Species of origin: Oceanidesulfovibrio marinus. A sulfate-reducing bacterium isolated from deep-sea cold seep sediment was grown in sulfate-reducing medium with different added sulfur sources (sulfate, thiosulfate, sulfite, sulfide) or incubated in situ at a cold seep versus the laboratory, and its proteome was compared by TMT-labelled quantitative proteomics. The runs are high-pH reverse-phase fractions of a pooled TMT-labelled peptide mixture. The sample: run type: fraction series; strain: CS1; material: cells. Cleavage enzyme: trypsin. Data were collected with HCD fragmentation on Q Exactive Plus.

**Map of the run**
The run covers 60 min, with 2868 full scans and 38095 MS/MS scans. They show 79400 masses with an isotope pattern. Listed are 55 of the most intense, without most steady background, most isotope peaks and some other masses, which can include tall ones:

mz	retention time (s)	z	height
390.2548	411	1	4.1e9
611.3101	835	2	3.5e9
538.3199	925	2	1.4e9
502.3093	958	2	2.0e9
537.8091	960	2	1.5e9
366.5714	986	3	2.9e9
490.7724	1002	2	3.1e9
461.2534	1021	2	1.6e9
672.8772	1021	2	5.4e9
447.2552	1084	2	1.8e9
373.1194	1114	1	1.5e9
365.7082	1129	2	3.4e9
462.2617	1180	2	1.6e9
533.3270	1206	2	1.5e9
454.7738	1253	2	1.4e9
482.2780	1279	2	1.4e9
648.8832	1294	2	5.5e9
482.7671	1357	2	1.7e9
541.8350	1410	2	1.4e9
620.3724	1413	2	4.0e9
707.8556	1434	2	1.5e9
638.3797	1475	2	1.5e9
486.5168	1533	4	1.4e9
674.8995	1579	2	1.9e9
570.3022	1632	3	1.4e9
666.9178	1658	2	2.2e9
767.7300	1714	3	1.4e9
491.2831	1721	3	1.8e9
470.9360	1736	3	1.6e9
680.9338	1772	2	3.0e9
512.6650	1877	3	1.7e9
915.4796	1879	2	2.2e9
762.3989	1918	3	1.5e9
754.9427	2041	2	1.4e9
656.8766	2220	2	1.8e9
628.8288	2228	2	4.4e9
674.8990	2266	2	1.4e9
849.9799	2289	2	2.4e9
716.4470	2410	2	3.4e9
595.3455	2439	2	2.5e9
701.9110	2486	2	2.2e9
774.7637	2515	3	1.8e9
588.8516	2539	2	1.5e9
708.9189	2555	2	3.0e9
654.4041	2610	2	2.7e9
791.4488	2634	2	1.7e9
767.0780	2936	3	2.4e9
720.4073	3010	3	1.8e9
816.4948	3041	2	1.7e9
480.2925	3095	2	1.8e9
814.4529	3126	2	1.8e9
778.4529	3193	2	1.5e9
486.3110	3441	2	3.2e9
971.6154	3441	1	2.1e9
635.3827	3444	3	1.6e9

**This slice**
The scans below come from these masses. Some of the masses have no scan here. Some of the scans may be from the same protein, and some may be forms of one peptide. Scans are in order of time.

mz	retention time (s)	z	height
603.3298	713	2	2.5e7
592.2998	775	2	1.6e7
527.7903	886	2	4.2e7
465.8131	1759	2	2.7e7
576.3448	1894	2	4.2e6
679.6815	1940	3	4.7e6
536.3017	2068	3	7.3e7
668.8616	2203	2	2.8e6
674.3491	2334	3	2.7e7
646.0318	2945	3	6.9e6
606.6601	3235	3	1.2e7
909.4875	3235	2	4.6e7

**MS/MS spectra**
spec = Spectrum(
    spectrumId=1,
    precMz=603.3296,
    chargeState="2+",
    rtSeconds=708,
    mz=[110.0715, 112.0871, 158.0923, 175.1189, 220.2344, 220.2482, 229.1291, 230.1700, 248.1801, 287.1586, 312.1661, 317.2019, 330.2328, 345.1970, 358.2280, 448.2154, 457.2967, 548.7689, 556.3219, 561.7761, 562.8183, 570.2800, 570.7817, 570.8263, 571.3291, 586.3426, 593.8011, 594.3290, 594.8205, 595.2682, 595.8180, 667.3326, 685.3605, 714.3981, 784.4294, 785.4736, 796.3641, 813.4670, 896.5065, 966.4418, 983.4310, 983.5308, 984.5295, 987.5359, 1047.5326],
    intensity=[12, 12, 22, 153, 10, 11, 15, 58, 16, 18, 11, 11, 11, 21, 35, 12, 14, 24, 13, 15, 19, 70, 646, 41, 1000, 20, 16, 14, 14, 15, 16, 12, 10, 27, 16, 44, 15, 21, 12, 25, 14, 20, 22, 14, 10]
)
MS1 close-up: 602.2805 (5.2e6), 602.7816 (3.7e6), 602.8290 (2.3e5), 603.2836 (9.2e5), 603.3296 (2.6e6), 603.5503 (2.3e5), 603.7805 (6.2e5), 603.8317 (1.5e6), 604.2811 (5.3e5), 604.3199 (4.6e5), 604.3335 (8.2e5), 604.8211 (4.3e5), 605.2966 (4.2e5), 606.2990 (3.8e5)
Candidate: [TMT6plex]-QVEQVM[Oxidation]AR [0.85] / anything else [0.15]
From: Phenylacetate--CoA ligase (DQK91_10110, A0A6P1ZHX6)
Assigned peaks:
112.0871	imm(R-17)
158.0923	y1-17
175.1189	y1
229.1291	y2-17
230.1700	whole tag
330.2328	a1
358.2280	b1
457.2967	b2
556.3219	y5-64
571.3291	parent-64^2
586.3426	b3
594.3290	parent-18^2
594.8205	parent-17^2
685.3605	y6-64
714.3981	b4
784.4294	y7-64
785.4736	a5
813.4670	b5
896.5065	b6-64

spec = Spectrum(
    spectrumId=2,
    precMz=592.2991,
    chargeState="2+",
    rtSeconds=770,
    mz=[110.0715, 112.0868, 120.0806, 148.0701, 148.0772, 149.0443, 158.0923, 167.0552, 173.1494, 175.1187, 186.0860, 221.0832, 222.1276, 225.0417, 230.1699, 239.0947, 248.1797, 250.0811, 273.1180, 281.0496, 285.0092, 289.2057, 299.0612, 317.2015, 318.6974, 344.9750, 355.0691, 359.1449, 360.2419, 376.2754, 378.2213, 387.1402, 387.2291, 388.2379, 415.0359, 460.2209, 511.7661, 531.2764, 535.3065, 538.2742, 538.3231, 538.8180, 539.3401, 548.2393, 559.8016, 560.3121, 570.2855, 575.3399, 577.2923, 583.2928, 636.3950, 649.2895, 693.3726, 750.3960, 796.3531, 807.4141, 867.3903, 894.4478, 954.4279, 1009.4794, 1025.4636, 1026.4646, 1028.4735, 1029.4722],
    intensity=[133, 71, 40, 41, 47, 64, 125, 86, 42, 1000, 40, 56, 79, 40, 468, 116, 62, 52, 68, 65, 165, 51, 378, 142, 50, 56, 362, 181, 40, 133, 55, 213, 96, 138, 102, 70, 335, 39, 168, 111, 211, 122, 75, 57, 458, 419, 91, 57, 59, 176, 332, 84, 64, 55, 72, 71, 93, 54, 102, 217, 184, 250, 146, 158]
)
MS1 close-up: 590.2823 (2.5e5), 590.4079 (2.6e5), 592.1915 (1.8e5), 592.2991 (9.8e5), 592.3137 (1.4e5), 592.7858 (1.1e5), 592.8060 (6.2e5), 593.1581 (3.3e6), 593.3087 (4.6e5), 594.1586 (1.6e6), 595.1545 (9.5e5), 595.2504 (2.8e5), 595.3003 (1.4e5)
Candidate: [TMT6plex]-SAFTGGGSDR [0.99]
From: Serine/threonine protein kinase (E8L03_11370, A0ABX6NGU4)
Assigned peaks:
112.0868	imm(R-17)
120.0806	imm(F)
158.0923	y1-17
175.1187	y1
230.1699	whole tag
273.1180	y2-17
289.2057	a1
317.2015	b1
360.2419	a2
388.2379	b2
535.3065	b3
548.2393	y6
583.2928	parent-18^2
649.2895	y7
693.3726	b5
750.3960	b6
796.3531	y8
807.4141	b7
867.3903	y9
894.4478	b8
1009.4794	b9

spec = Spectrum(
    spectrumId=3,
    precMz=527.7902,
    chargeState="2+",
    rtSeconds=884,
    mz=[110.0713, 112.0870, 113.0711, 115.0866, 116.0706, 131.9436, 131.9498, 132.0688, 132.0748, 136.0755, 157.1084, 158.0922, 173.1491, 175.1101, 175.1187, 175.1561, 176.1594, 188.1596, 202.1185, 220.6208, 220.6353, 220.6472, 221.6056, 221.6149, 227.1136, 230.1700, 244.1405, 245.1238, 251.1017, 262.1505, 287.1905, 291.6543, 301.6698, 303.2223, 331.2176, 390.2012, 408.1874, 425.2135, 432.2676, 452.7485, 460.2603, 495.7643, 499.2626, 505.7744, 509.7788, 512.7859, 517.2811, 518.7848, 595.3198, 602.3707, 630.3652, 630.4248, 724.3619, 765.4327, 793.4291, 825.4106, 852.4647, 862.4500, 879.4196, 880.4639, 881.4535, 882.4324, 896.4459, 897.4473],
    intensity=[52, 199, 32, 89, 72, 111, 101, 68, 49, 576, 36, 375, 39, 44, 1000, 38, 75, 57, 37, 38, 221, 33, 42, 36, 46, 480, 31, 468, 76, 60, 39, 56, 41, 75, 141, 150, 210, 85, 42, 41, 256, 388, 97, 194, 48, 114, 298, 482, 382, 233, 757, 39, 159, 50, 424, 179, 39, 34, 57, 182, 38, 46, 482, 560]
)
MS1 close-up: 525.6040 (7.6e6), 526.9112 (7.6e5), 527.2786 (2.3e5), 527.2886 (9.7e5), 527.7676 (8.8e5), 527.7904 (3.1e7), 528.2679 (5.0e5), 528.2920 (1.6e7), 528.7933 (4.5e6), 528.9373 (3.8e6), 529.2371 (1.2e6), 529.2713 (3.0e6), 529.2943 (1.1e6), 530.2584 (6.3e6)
Candidate: [TMT6plex]-TEGIYSR [0.99]
From: Phenylacetate--CoA ligase (DQK91_10110, A0A6P1ZHX6)
Assigned peaks:
112.0870	imm(R-17)
136.0755	imm(Y)
157.1084	y1-18
158.0922	y1-17
175.1187	y1
230.1700	whole tag
244.1405	y2-18
245.1238	y2-17
251.1017	int YS
262.1505	y2
303.2223	a1
331.2176	b1
408.1874	y3-17
425.2135	y3
432.2676	a2
460.2603	b2
517.2811	b3
518.7848	parent-18^2
595.3198	y5
602.3707	a4
630.3652	b4
724.3619	y6
765.4327	a5
793.4291	b5
852.4647	a6
862.4500	b6-18
880.4639	b6

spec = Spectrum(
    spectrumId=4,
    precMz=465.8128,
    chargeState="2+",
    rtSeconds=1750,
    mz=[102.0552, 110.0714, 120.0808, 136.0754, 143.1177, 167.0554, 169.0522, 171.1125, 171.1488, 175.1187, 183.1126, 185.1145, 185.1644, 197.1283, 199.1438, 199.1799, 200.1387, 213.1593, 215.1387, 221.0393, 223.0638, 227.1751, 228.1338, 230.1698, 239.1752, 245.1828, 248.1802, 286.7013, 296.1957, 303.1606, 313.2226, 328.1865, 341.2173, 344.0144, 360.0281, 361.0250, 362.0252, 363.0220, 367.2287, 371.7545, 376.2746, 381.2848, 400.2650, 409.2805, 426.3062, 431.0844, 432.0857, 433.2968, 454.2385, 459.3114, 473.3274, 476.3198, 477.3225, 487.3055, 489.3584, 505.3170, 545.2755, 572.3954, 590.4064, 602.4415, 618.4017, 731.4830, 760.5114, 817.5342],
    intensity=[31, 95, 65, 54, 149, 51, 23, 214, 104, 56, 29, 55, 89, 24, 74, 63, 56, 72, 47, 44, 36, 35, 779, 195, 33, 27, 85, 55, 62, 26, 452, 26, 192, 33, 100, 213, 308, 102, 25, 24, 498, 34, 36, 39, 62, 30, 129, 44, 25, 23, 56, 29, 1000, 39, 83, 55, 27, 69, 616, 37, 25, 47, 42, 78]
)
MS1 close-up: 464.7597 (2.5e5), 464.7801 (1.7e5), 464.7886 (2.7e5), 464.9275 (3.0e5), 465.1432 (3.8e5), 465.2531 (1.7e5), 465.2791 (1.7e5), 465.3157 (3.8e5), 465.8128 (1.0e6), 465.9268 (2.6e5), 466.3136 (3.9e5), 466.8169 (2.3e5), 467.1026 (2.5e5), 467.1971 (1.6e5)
Candidate: LGGLLTK[TMT6plex] [0.99]
From: Phenylacetate--CoA ligase (DQK91_10110, A0A6P1ZHX6)
Assigned peaks:
143.1177	a2
171.1125	b2
197.1283	int LT-18
199.1799	int LL-28
200.1387	a3
215.1387	int LT
227.1751	int LL
228.1338	b3
230.1698	whole tag
313.2226	a4
341.2173	b4
371.7545	y5-18^2
376.2746	y1
400.2650	y6-18^2
459.3114	y2-18
477.3225	y2
572.3954	y3-18
590.4064	y3
760.5114	y5
817.5342	y6

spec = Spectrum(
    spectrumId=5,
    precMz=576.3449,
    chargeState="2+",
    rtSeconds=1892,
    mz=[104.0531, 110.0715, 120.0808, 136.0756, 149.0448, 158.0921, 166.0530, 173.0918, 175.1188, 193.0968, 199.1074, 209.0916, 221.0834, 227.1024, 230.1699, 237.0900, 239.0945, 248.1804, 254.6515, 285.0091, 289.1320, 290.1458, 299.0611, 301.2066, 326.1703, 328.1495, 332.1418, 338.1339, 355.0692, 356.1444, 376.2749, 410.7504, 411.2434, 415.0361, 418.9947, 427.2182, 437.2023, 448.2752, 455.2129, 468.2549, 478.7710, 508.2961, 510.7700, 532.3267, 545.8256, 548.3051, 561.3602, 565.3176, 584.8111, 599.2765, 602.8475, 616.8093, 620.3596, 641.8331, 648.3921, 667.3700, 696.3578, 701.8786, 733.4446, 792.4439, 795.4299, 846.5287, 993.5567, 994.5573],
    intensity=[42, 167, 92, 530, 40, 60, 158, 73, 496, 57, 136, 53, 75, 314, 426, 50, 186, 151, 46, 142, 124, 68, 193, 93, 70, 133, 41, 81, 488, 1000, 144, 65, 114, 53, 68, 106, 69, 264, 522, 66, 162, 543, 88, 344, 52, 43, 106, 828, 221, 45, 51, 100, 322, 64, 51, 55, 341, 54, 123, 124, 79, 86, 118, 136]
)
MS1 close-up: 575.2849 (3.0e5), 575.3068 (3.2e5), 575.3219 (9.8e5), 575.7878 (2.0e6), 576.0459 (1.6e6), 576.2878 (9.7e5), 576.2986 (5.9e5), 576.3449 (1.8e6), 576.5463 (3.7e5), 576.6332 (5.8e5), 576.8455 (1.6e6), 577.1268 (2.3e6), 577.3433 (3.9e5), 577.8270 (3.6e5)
Candidate: K[TMT6plex]FDLIMR [0.20] / [TMT6plex]-KFDLIMR [0.10] / anything else [0.70]
The peaks do not settle the modification site.
From: Phenylacetate--CoA ligase (DQK91_10110, A0A6P1ZHX6), if the peptide is right
Assigned peaks (first sequence):
104.0531	imm(M)
120.0808	imm(F)
158.0921	y1-17
175.1188	y1
230.1699	whole tag
289.1320	y2-17
532.3267	y4
620.3596	b3
733.4446	b4
846.5287	b5

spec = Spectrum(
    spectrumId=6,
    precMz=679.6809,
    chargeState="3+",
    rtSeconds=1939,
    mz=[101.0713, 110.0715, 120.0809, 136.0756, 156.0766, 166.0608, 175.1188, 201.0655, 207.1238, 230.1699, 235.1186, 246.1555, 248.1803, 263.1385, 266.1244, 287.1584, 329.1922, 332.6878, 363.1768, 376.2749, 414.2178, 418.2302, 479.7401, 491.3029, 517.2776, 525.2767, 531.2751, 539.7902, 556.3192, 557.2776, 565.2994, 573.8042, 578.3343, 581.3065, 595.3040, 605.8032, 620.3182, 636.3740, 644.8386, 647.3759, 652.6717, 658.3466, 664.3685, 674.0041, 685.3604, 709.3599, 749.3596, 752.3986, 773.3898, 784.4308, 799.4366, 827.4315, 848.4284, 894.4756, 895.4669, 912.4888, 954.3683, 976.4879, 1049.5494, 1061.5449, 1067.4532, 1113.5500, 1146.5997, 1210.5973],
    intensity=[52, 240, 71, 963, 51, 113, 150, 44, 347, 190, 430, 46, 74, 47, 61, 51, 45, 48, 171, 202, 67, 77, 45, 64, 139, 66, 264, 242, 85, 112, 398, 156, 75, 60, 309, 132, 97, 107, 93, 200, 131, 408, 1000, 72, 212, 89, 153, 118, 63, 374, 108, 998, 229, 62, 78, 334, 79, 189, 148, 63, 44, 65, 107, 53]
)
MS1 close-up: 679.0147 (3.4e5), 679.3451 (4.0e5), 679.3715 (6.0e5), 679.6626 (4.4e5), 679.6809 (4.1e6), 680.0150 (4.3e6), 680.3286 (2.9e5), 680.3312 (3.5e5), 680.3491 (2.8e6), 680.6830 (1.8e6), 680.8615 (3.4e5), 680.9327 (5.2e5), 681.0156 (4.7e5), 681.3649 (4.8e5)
Candidate: [TMT6plex]-GMFVYPHQVEQVM[Oxidation]AR [0.99]
From: Phenylacetate--CoA ligase (DQK91_10110, A0A6P1ZHX6)
Assigned peaks:
101.0713	imm(Q)
110.0715	imm(H)
120.0809	imm(F)
136.0756	imm(Y)
175.1188	y1
207.1238	int PH-28
230.1699	whole tag
235.1186	int PH
246.1555	y2
263.1385	int VY
266.1244	int HQ
329.1922	y3-64
363.1768	int PHQ
418.2302	b2
479.7401	y8-18^2
525.2767	y9-64^2
531.2751	b7^2
556.3192	y5-64
557.2776	y9^2
565.2994	b3
573.8042	y10-64^2
595.3040	b8^2
605.8032	y10^2
620.3182	y5
636.3740	a4
644.8386	b9^2
658.3466	parent-64^3
664.3685	b4
674.0041	parent-17^3
685.3604	y6-64
709.3599	b10^2
749.3596	y6
773.3898	b11^2
784.4308	y7-64
799.4366	a5
827.4315	b5
848.4284	y7
912.4888	y8-64
976.4879	y8
1049.5494	y9-64
1061.5449	b7
1113.5500	y9
1146.5997	y10-64
1210.5973	y10

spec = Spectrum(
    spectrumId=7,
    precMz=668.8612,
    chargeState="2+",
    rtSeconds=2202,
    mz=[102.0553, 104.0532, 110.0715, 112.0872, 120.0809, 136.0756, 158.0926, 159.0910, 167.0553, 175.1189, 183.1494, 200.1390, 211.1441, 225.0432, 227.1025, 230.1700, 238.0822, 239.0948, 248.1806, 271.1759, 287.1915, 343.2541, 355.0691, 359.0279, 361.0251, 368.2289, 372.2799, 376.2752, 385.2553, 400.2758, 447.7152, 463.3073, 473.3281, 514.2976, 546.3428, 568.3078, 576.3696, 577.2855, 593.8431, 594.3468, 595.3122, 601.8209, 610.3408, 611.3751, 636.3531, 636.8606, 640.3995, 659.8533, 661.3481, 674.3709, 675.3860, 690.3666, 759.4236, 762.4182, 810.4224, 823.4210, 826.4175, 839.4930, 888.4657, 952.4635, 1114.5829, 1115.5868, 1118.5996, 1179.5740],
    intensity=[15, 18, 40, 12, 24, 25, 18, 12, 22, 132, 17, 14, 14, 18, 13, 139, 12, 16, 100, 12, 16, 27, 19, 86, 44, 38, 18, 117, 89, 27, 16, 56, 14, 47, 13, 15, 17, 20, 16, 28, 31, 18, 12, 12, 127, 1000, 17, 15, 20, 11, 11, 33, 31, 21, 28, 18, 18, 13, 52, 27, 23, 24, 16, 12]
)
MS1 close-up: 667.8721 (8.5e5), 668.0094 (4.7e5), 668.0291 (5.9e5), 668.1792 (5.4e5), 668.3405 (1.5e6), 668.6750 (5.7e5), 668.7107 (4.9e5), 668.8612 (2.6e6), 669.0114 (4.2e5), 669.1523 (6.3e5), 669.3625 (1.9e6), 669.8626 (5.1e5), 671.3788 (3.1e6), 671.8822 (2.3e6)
Candidate: [TMT6plex]-GLM[Oxidation]FEEPLR [0.99]
From: Phenylacetate--CoA ligase (DQK91_10110, A0A6P1ZHX6)
Assigned peaks:
102.0553	imm(E)
104.0532	imm(M)
112.0872	imm(R-17)
120.0809	imm(F)
158.0926	y1-17
175.1189	y1
230.1700	whole tag
271.1759	y2-17
287.1915	b1
368.2289	y3-17
372.2799	a2
385.2553	y3
400.2758	b2
514.2976	y4
636.8606	parent-64^2
659.8533	parent-18^2
759.4236	b5-64
823.4210	b5
888.4657	b6-64
952.4635	b6

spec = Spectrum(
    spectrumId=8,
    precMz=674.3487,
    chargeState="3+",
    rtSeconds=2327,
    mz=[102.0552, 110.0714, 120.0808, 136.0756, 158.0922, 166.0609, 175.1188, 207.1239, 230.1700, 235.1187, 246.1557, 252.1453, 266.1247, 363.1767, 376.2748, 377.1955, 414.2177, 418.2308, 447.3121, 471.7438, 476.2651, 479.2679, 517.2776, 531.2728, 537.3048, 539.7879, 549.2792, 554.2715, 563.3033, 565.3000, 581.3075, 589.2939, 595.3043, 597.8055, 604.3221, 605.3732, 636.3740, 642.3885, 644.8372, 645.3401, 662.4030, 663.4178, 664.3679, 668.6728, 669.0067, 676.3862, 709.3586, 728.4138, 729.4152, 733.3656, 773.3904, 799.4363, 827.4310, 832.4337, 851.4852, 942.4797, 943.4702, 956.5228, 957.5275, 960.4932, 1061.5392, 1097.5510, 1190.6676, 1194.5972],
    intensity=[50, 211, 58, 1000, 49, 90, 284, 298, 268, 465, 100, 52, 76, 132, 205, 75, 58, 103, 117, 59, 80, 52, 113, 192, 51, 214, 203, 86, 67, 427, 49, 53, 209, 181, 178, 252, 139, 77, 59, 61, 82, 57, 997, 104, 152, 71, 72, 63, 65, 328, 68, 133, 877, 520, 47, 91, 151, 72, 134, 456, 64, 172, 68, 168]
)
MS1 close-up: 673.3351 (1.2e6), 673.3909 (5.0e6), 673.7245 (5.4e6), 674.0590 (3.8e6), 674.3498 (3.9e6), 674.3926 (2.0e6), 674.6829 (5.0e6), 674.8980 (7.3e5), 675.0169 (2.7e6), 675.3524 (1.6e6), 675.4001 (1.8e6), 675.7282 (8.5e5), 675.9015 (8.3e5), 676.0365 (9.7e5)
Relative to scan 6, the neutral mass is about 16.00 Da lighter. Shared peaks include scan 6's b7, b7^2, b8^2, b9^2, b10^2, b11^2, y1 and y2. Moved by the same mass: that scan's y5 to 604.3221, y6 to 733.3656, y7 to 832.4337, y8 to 960.4932, y9 to 1097.5510.
Candidate: [TMT6plex]-GMFVYPHQVEQVMAR [0.99]
From: Phenylacetate--CoA ligase (DQK91_10110, A0A6P1ZHX6)
Assigned peaks:
102.0552	imm(E)
110.0714	imm(H)
120.0808	imm(F)
136.0756	imm(Y)
158.0922	y1-17
175.1188	y1
207.1239	int PH-28
230.1700	whole tag
235.1187	int PH
246.1557	y2
266.1247	int HQ
363.1767	int PHQ
377.1955	y3
418.2308	b2
471.7438	y8-18^2
476.2651	y4
531.2728	b7^2
537.3048	a3
549.2792	y9^2
565.3000	b3
589.2939	y10-17^2
595.3043	b8^2
597.8055	y10^2
604.3221	y5
636.3740	a4
644.8372	b9^2
645.3401	b9^2 13C
664.3679	b4
668.6728	parent-17^3
669.0067	parent-17^3 13C
709.3586	b10^2
733.3656	y6
773.3904	b11^2
799.4363	a5
827.4310	b5
832.4337	y7
942.4797	y8-18
943.4702	y8-17
960.4932	y8
1061.5392	b7
1097.5510	y9
1194.5972	y10

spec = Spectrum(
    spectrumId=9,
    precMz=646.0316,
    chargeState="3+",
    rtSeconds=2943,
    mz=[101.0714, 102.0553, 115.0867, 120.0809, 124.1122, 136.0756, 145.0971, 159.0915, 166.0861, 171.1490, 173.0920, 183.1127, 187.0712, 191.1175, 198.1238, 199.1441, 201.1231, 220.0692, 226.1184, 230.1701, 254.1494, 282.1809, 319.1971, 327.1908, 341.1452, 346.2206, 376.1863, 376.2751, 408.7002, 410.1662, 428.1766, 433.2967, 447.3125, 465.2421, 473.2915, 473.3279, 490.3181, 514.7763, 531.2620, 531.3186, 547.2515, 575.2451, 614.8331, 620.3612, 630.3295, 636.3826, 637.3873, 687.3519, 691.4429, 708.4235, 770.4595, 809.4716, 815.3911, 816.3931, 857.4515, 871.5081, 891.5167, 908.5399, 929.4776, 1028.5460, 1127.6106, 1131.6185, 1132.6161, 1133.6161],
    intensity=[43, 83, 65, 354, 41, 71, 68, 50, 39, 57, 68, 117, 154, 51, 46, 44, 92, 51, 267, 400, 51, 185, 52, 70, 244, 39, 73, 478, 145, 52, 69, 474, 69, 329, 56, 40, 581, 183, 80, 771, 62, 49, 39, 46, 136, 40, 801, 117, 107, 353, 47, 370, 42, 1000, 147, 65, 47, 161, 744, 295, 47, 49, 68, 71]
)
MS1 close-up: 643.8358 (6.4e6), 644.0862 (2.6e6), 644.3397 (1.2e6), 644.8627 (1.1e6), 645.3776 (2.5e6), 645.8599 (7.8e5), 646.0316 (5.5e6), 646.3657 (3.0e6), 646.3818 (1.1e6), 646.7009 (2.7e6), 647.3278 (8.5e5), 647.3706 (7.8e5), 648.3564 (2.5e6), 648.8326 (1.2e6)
Candidate: [TMT6plex]-DGEVGEIVVTAFNK[TMT6plex] [0.99]
From: Phenylacetate--CoA ligase (DQK91_10110, A0A6P1ZHX6)
Assigned peaks:
102.0553	imm(E)
120.0809	imm(F)
145.0971	int TA-28
171.1490	int VV-28
173.0920	int TA
183.1127	int VT-18
187.0712	int GE
199.1441	int VV
201.1231	int VT
230.1701	whole tag
319.1971	y3^2
376.2751	y1
473.2915	y2-17
490.3181	y2
531.2620	b3
620.3612	y3-17
630.3295	b4
637.3873	y3
687.3519	b5
708.4235	y4
809.4716	y5
816.3931	b6
891.5167	y6-17
908.5399	y6
929.4776	b7
1028.5460	b8
1127.6106	b9

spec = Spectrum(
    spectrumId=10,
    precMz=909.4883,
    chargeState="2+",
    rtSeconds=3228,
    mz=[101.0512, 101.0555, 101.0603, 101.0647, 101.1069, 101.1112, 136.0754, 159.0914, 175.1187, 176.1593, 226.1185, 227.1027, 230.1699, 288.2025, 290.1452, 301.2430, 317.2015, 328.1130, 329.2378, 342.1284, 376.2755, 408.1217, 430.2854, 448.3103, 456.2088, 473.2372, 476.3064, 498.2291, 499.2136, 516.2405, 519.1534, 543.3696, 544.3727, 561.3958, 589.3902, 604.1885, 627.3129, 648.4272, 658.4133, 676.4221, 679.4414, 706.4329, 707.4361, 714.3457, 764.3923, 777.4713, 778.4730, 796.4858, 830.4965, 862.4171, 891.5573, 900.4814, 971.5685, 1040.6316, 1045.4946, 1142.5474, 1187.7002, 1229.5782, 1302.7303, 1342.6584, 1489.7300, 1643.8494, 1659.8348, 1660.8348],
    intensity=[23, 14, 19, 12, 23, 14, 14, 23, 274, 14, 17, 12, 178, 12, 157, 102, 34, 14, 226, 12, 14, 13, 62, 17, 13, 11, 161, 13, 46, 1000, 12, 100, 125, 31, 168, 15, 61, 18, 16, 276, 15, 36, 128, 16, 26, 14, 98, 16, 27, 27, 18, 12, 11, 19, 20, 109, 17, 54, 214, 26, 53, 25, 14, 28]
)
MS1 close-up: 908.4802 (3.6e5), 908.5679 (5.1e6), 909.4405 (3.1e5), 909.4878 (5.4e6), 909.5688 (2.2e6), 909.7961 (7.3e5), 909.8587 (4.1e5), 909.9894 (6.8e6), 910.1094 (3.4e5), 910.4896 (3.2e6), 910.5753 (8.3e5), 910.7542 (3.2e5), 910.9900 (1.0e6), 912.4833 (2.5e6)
Candidate: [TMT6plex]-VFLSPGPIFDPEDR [0.99]
From: Phenylacetate--CoA ligase (DQK91_10110, A0A6P1ZHX6)
Assigned peaks:
175.1187	y1
227.1027	int PE
230.1699	whole tag
290.1452	y2
301.2430	a1
329.2378	b1
342.1284	int DPE
448.3103	a2
473.2372	int PIFD
476.3064	b2
498.2291	y4-18
499.2136	y4-17
516.2405	y4
561.3958	a3
589.3902	b3
627.3129	int PGPIFD
648.4272	a4
658.4133	b4-18
676.4221	b4
830.4965	b6
900.4814	parent-18^2
1040.6316	b8
1045.4946	y9
1142.5474	y10
1187.7002	b9
1229.5782	y11
1302.7303	b10
1342.6584	y12
1489.7300	y13
1643.8494	b13

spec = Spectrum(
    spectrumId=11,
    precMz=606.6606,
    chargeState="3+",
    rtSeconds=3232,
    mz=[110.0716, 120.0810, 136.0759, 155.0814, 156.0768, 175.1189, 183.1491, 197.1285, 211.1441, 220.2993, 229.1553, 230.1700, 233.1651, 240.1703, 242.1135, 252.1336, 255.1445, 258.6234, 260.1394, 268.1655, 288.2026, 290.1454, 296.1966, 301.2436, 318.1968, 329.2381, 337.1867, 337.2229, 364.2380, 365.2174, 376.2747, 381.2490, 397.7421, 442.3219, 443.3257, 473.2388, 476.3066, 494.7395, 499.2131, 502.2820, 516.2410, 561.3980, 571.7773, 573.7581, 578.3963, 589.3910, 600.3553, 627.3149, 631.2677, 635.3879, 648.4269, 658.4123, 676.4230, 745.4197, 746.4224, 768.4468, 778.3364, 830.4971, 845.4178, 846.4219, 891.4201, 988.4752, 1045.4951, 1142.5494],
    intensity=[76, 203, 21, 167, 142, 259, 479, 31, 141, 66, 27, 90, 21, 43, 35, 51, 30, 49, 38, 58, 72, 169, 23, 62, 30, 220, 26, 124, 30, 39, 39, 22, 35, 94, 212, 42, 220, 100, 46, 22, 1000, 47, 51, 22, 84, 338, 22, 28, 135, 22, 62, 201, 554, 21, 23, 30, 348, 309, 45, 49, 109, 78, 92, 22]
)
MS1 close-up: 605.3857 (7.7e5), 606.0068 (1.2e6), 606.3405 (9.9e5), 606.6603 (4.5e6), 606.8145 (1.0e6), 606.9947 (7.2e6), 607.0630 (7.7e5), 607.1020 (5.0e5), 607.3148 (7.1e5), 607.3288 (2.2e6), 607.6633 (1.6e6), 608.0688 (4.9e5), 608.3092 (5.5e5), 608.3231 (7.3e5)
Same neutral mass as scan 10, in a different charge state and at about the same time. Recurring here: scan 10's b3, b4, b6, y1, y2, y4, y9 and y10.
Candidate: [TMT6plex]-VFLSPGPIFDPEDR [0.99]
From: Phenylacetate--CoA ligase (DQK91_10110, A0A6P1ZHX6)
Assigned peaks:
120.0810	imm(F)
155.0814	int PG
175.1189	y1
183.1491	int PI-28
211.1441	int PI
230.1700	whole tag
242.1135	int SPG
252.1336	int PGP
258.6234	y4^2
268.1655	int GPI
290.1454	y2
301.2436	a1
329.2381	b1
365.2174	int PGPI
473.2388	int PIFD
476.3066	b2
494.7395	y8^2
499.2131	y4-17
516.2410	y4
561.3980	a3
571.7773	y10^2
589.3910	b3
627.3149	int PGPIFD
631.2677	y5
648.4269	a4
658.4123	b4-18
676.4230	b4
778.3364	y6
830.4971	b6
891.4201	y7
988.4752	y8
1045.4951	y9
1142.5494	y10

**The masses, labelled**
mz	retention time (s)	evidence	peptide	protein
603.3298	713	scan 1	[TMT6plex]-QVEQVM[Oxidation]AR	Phenylacetate--CoA ligase (A0A6P1ZHX6)
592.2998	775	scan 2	[TMT6plex]-SAFTGGGSDR	Serine/threonine protein kinase (A0ABX6NGU4)
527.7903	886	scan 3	[TMT6plex]-TEGIYSR	Phenylacetate--CoA ligase (A0A6P1ZHX6)
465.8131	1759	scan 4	LGGLLTK[TMT6plex]	Phenylacetate--CoA ligase (A0A6P1ZHX6)
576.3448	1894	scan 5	K[TMT6plex]FDLIMR (only a guess)	Phenylacetate--CoA ligase (A0A6P1ZHX6), if the peptide is right
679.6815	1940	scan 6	[TMT6plex]-GMFVYPHQVEQVM[Oxidation]AR	Phenylacetate--CoA ligase (A0A6P1ZHX6)
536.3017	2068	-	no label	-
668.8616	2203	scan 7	[TMT6plex]-GLM[Oxidation]FEEPLR	Phenylacetate--CoA ligase (A0A6P1ZHX6)
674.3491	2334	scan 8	[TMT6plex]-GMFVYPHQVEQVMAR	Phenylacetate--CoA ligase (A0A6P1ZHX6)
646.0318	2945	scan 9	[TMT6plex]-DGEVGEIVVTAFNK[TMT6plex]	Phenylacetate--CoA ligase (A0A6P1ZHX6)
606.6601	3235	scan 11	[TMT6plex]-VFLSPGPIFDPEDR	Phenylacetate--CoA ligase (A0A6P1ZHX6)
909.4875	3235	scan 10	[TMT6plex]-VFLSPGPIFDPEDR	Phenylacetate--CoA ligase (A0A6P1ZHX6)

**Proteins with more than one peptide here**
- Scans 1, 3, 4, 6, 7, 8, 9, 10 and 11: 7 peptides of Phenylacetate--CoA ligase (DQK91_10110, A0A6P1ZHX6). These scans cover residues 7-13, 85-91, 99-112, 146-154, 279-292 and 336-350 of its 421 residues. Scan 5 may belong here too.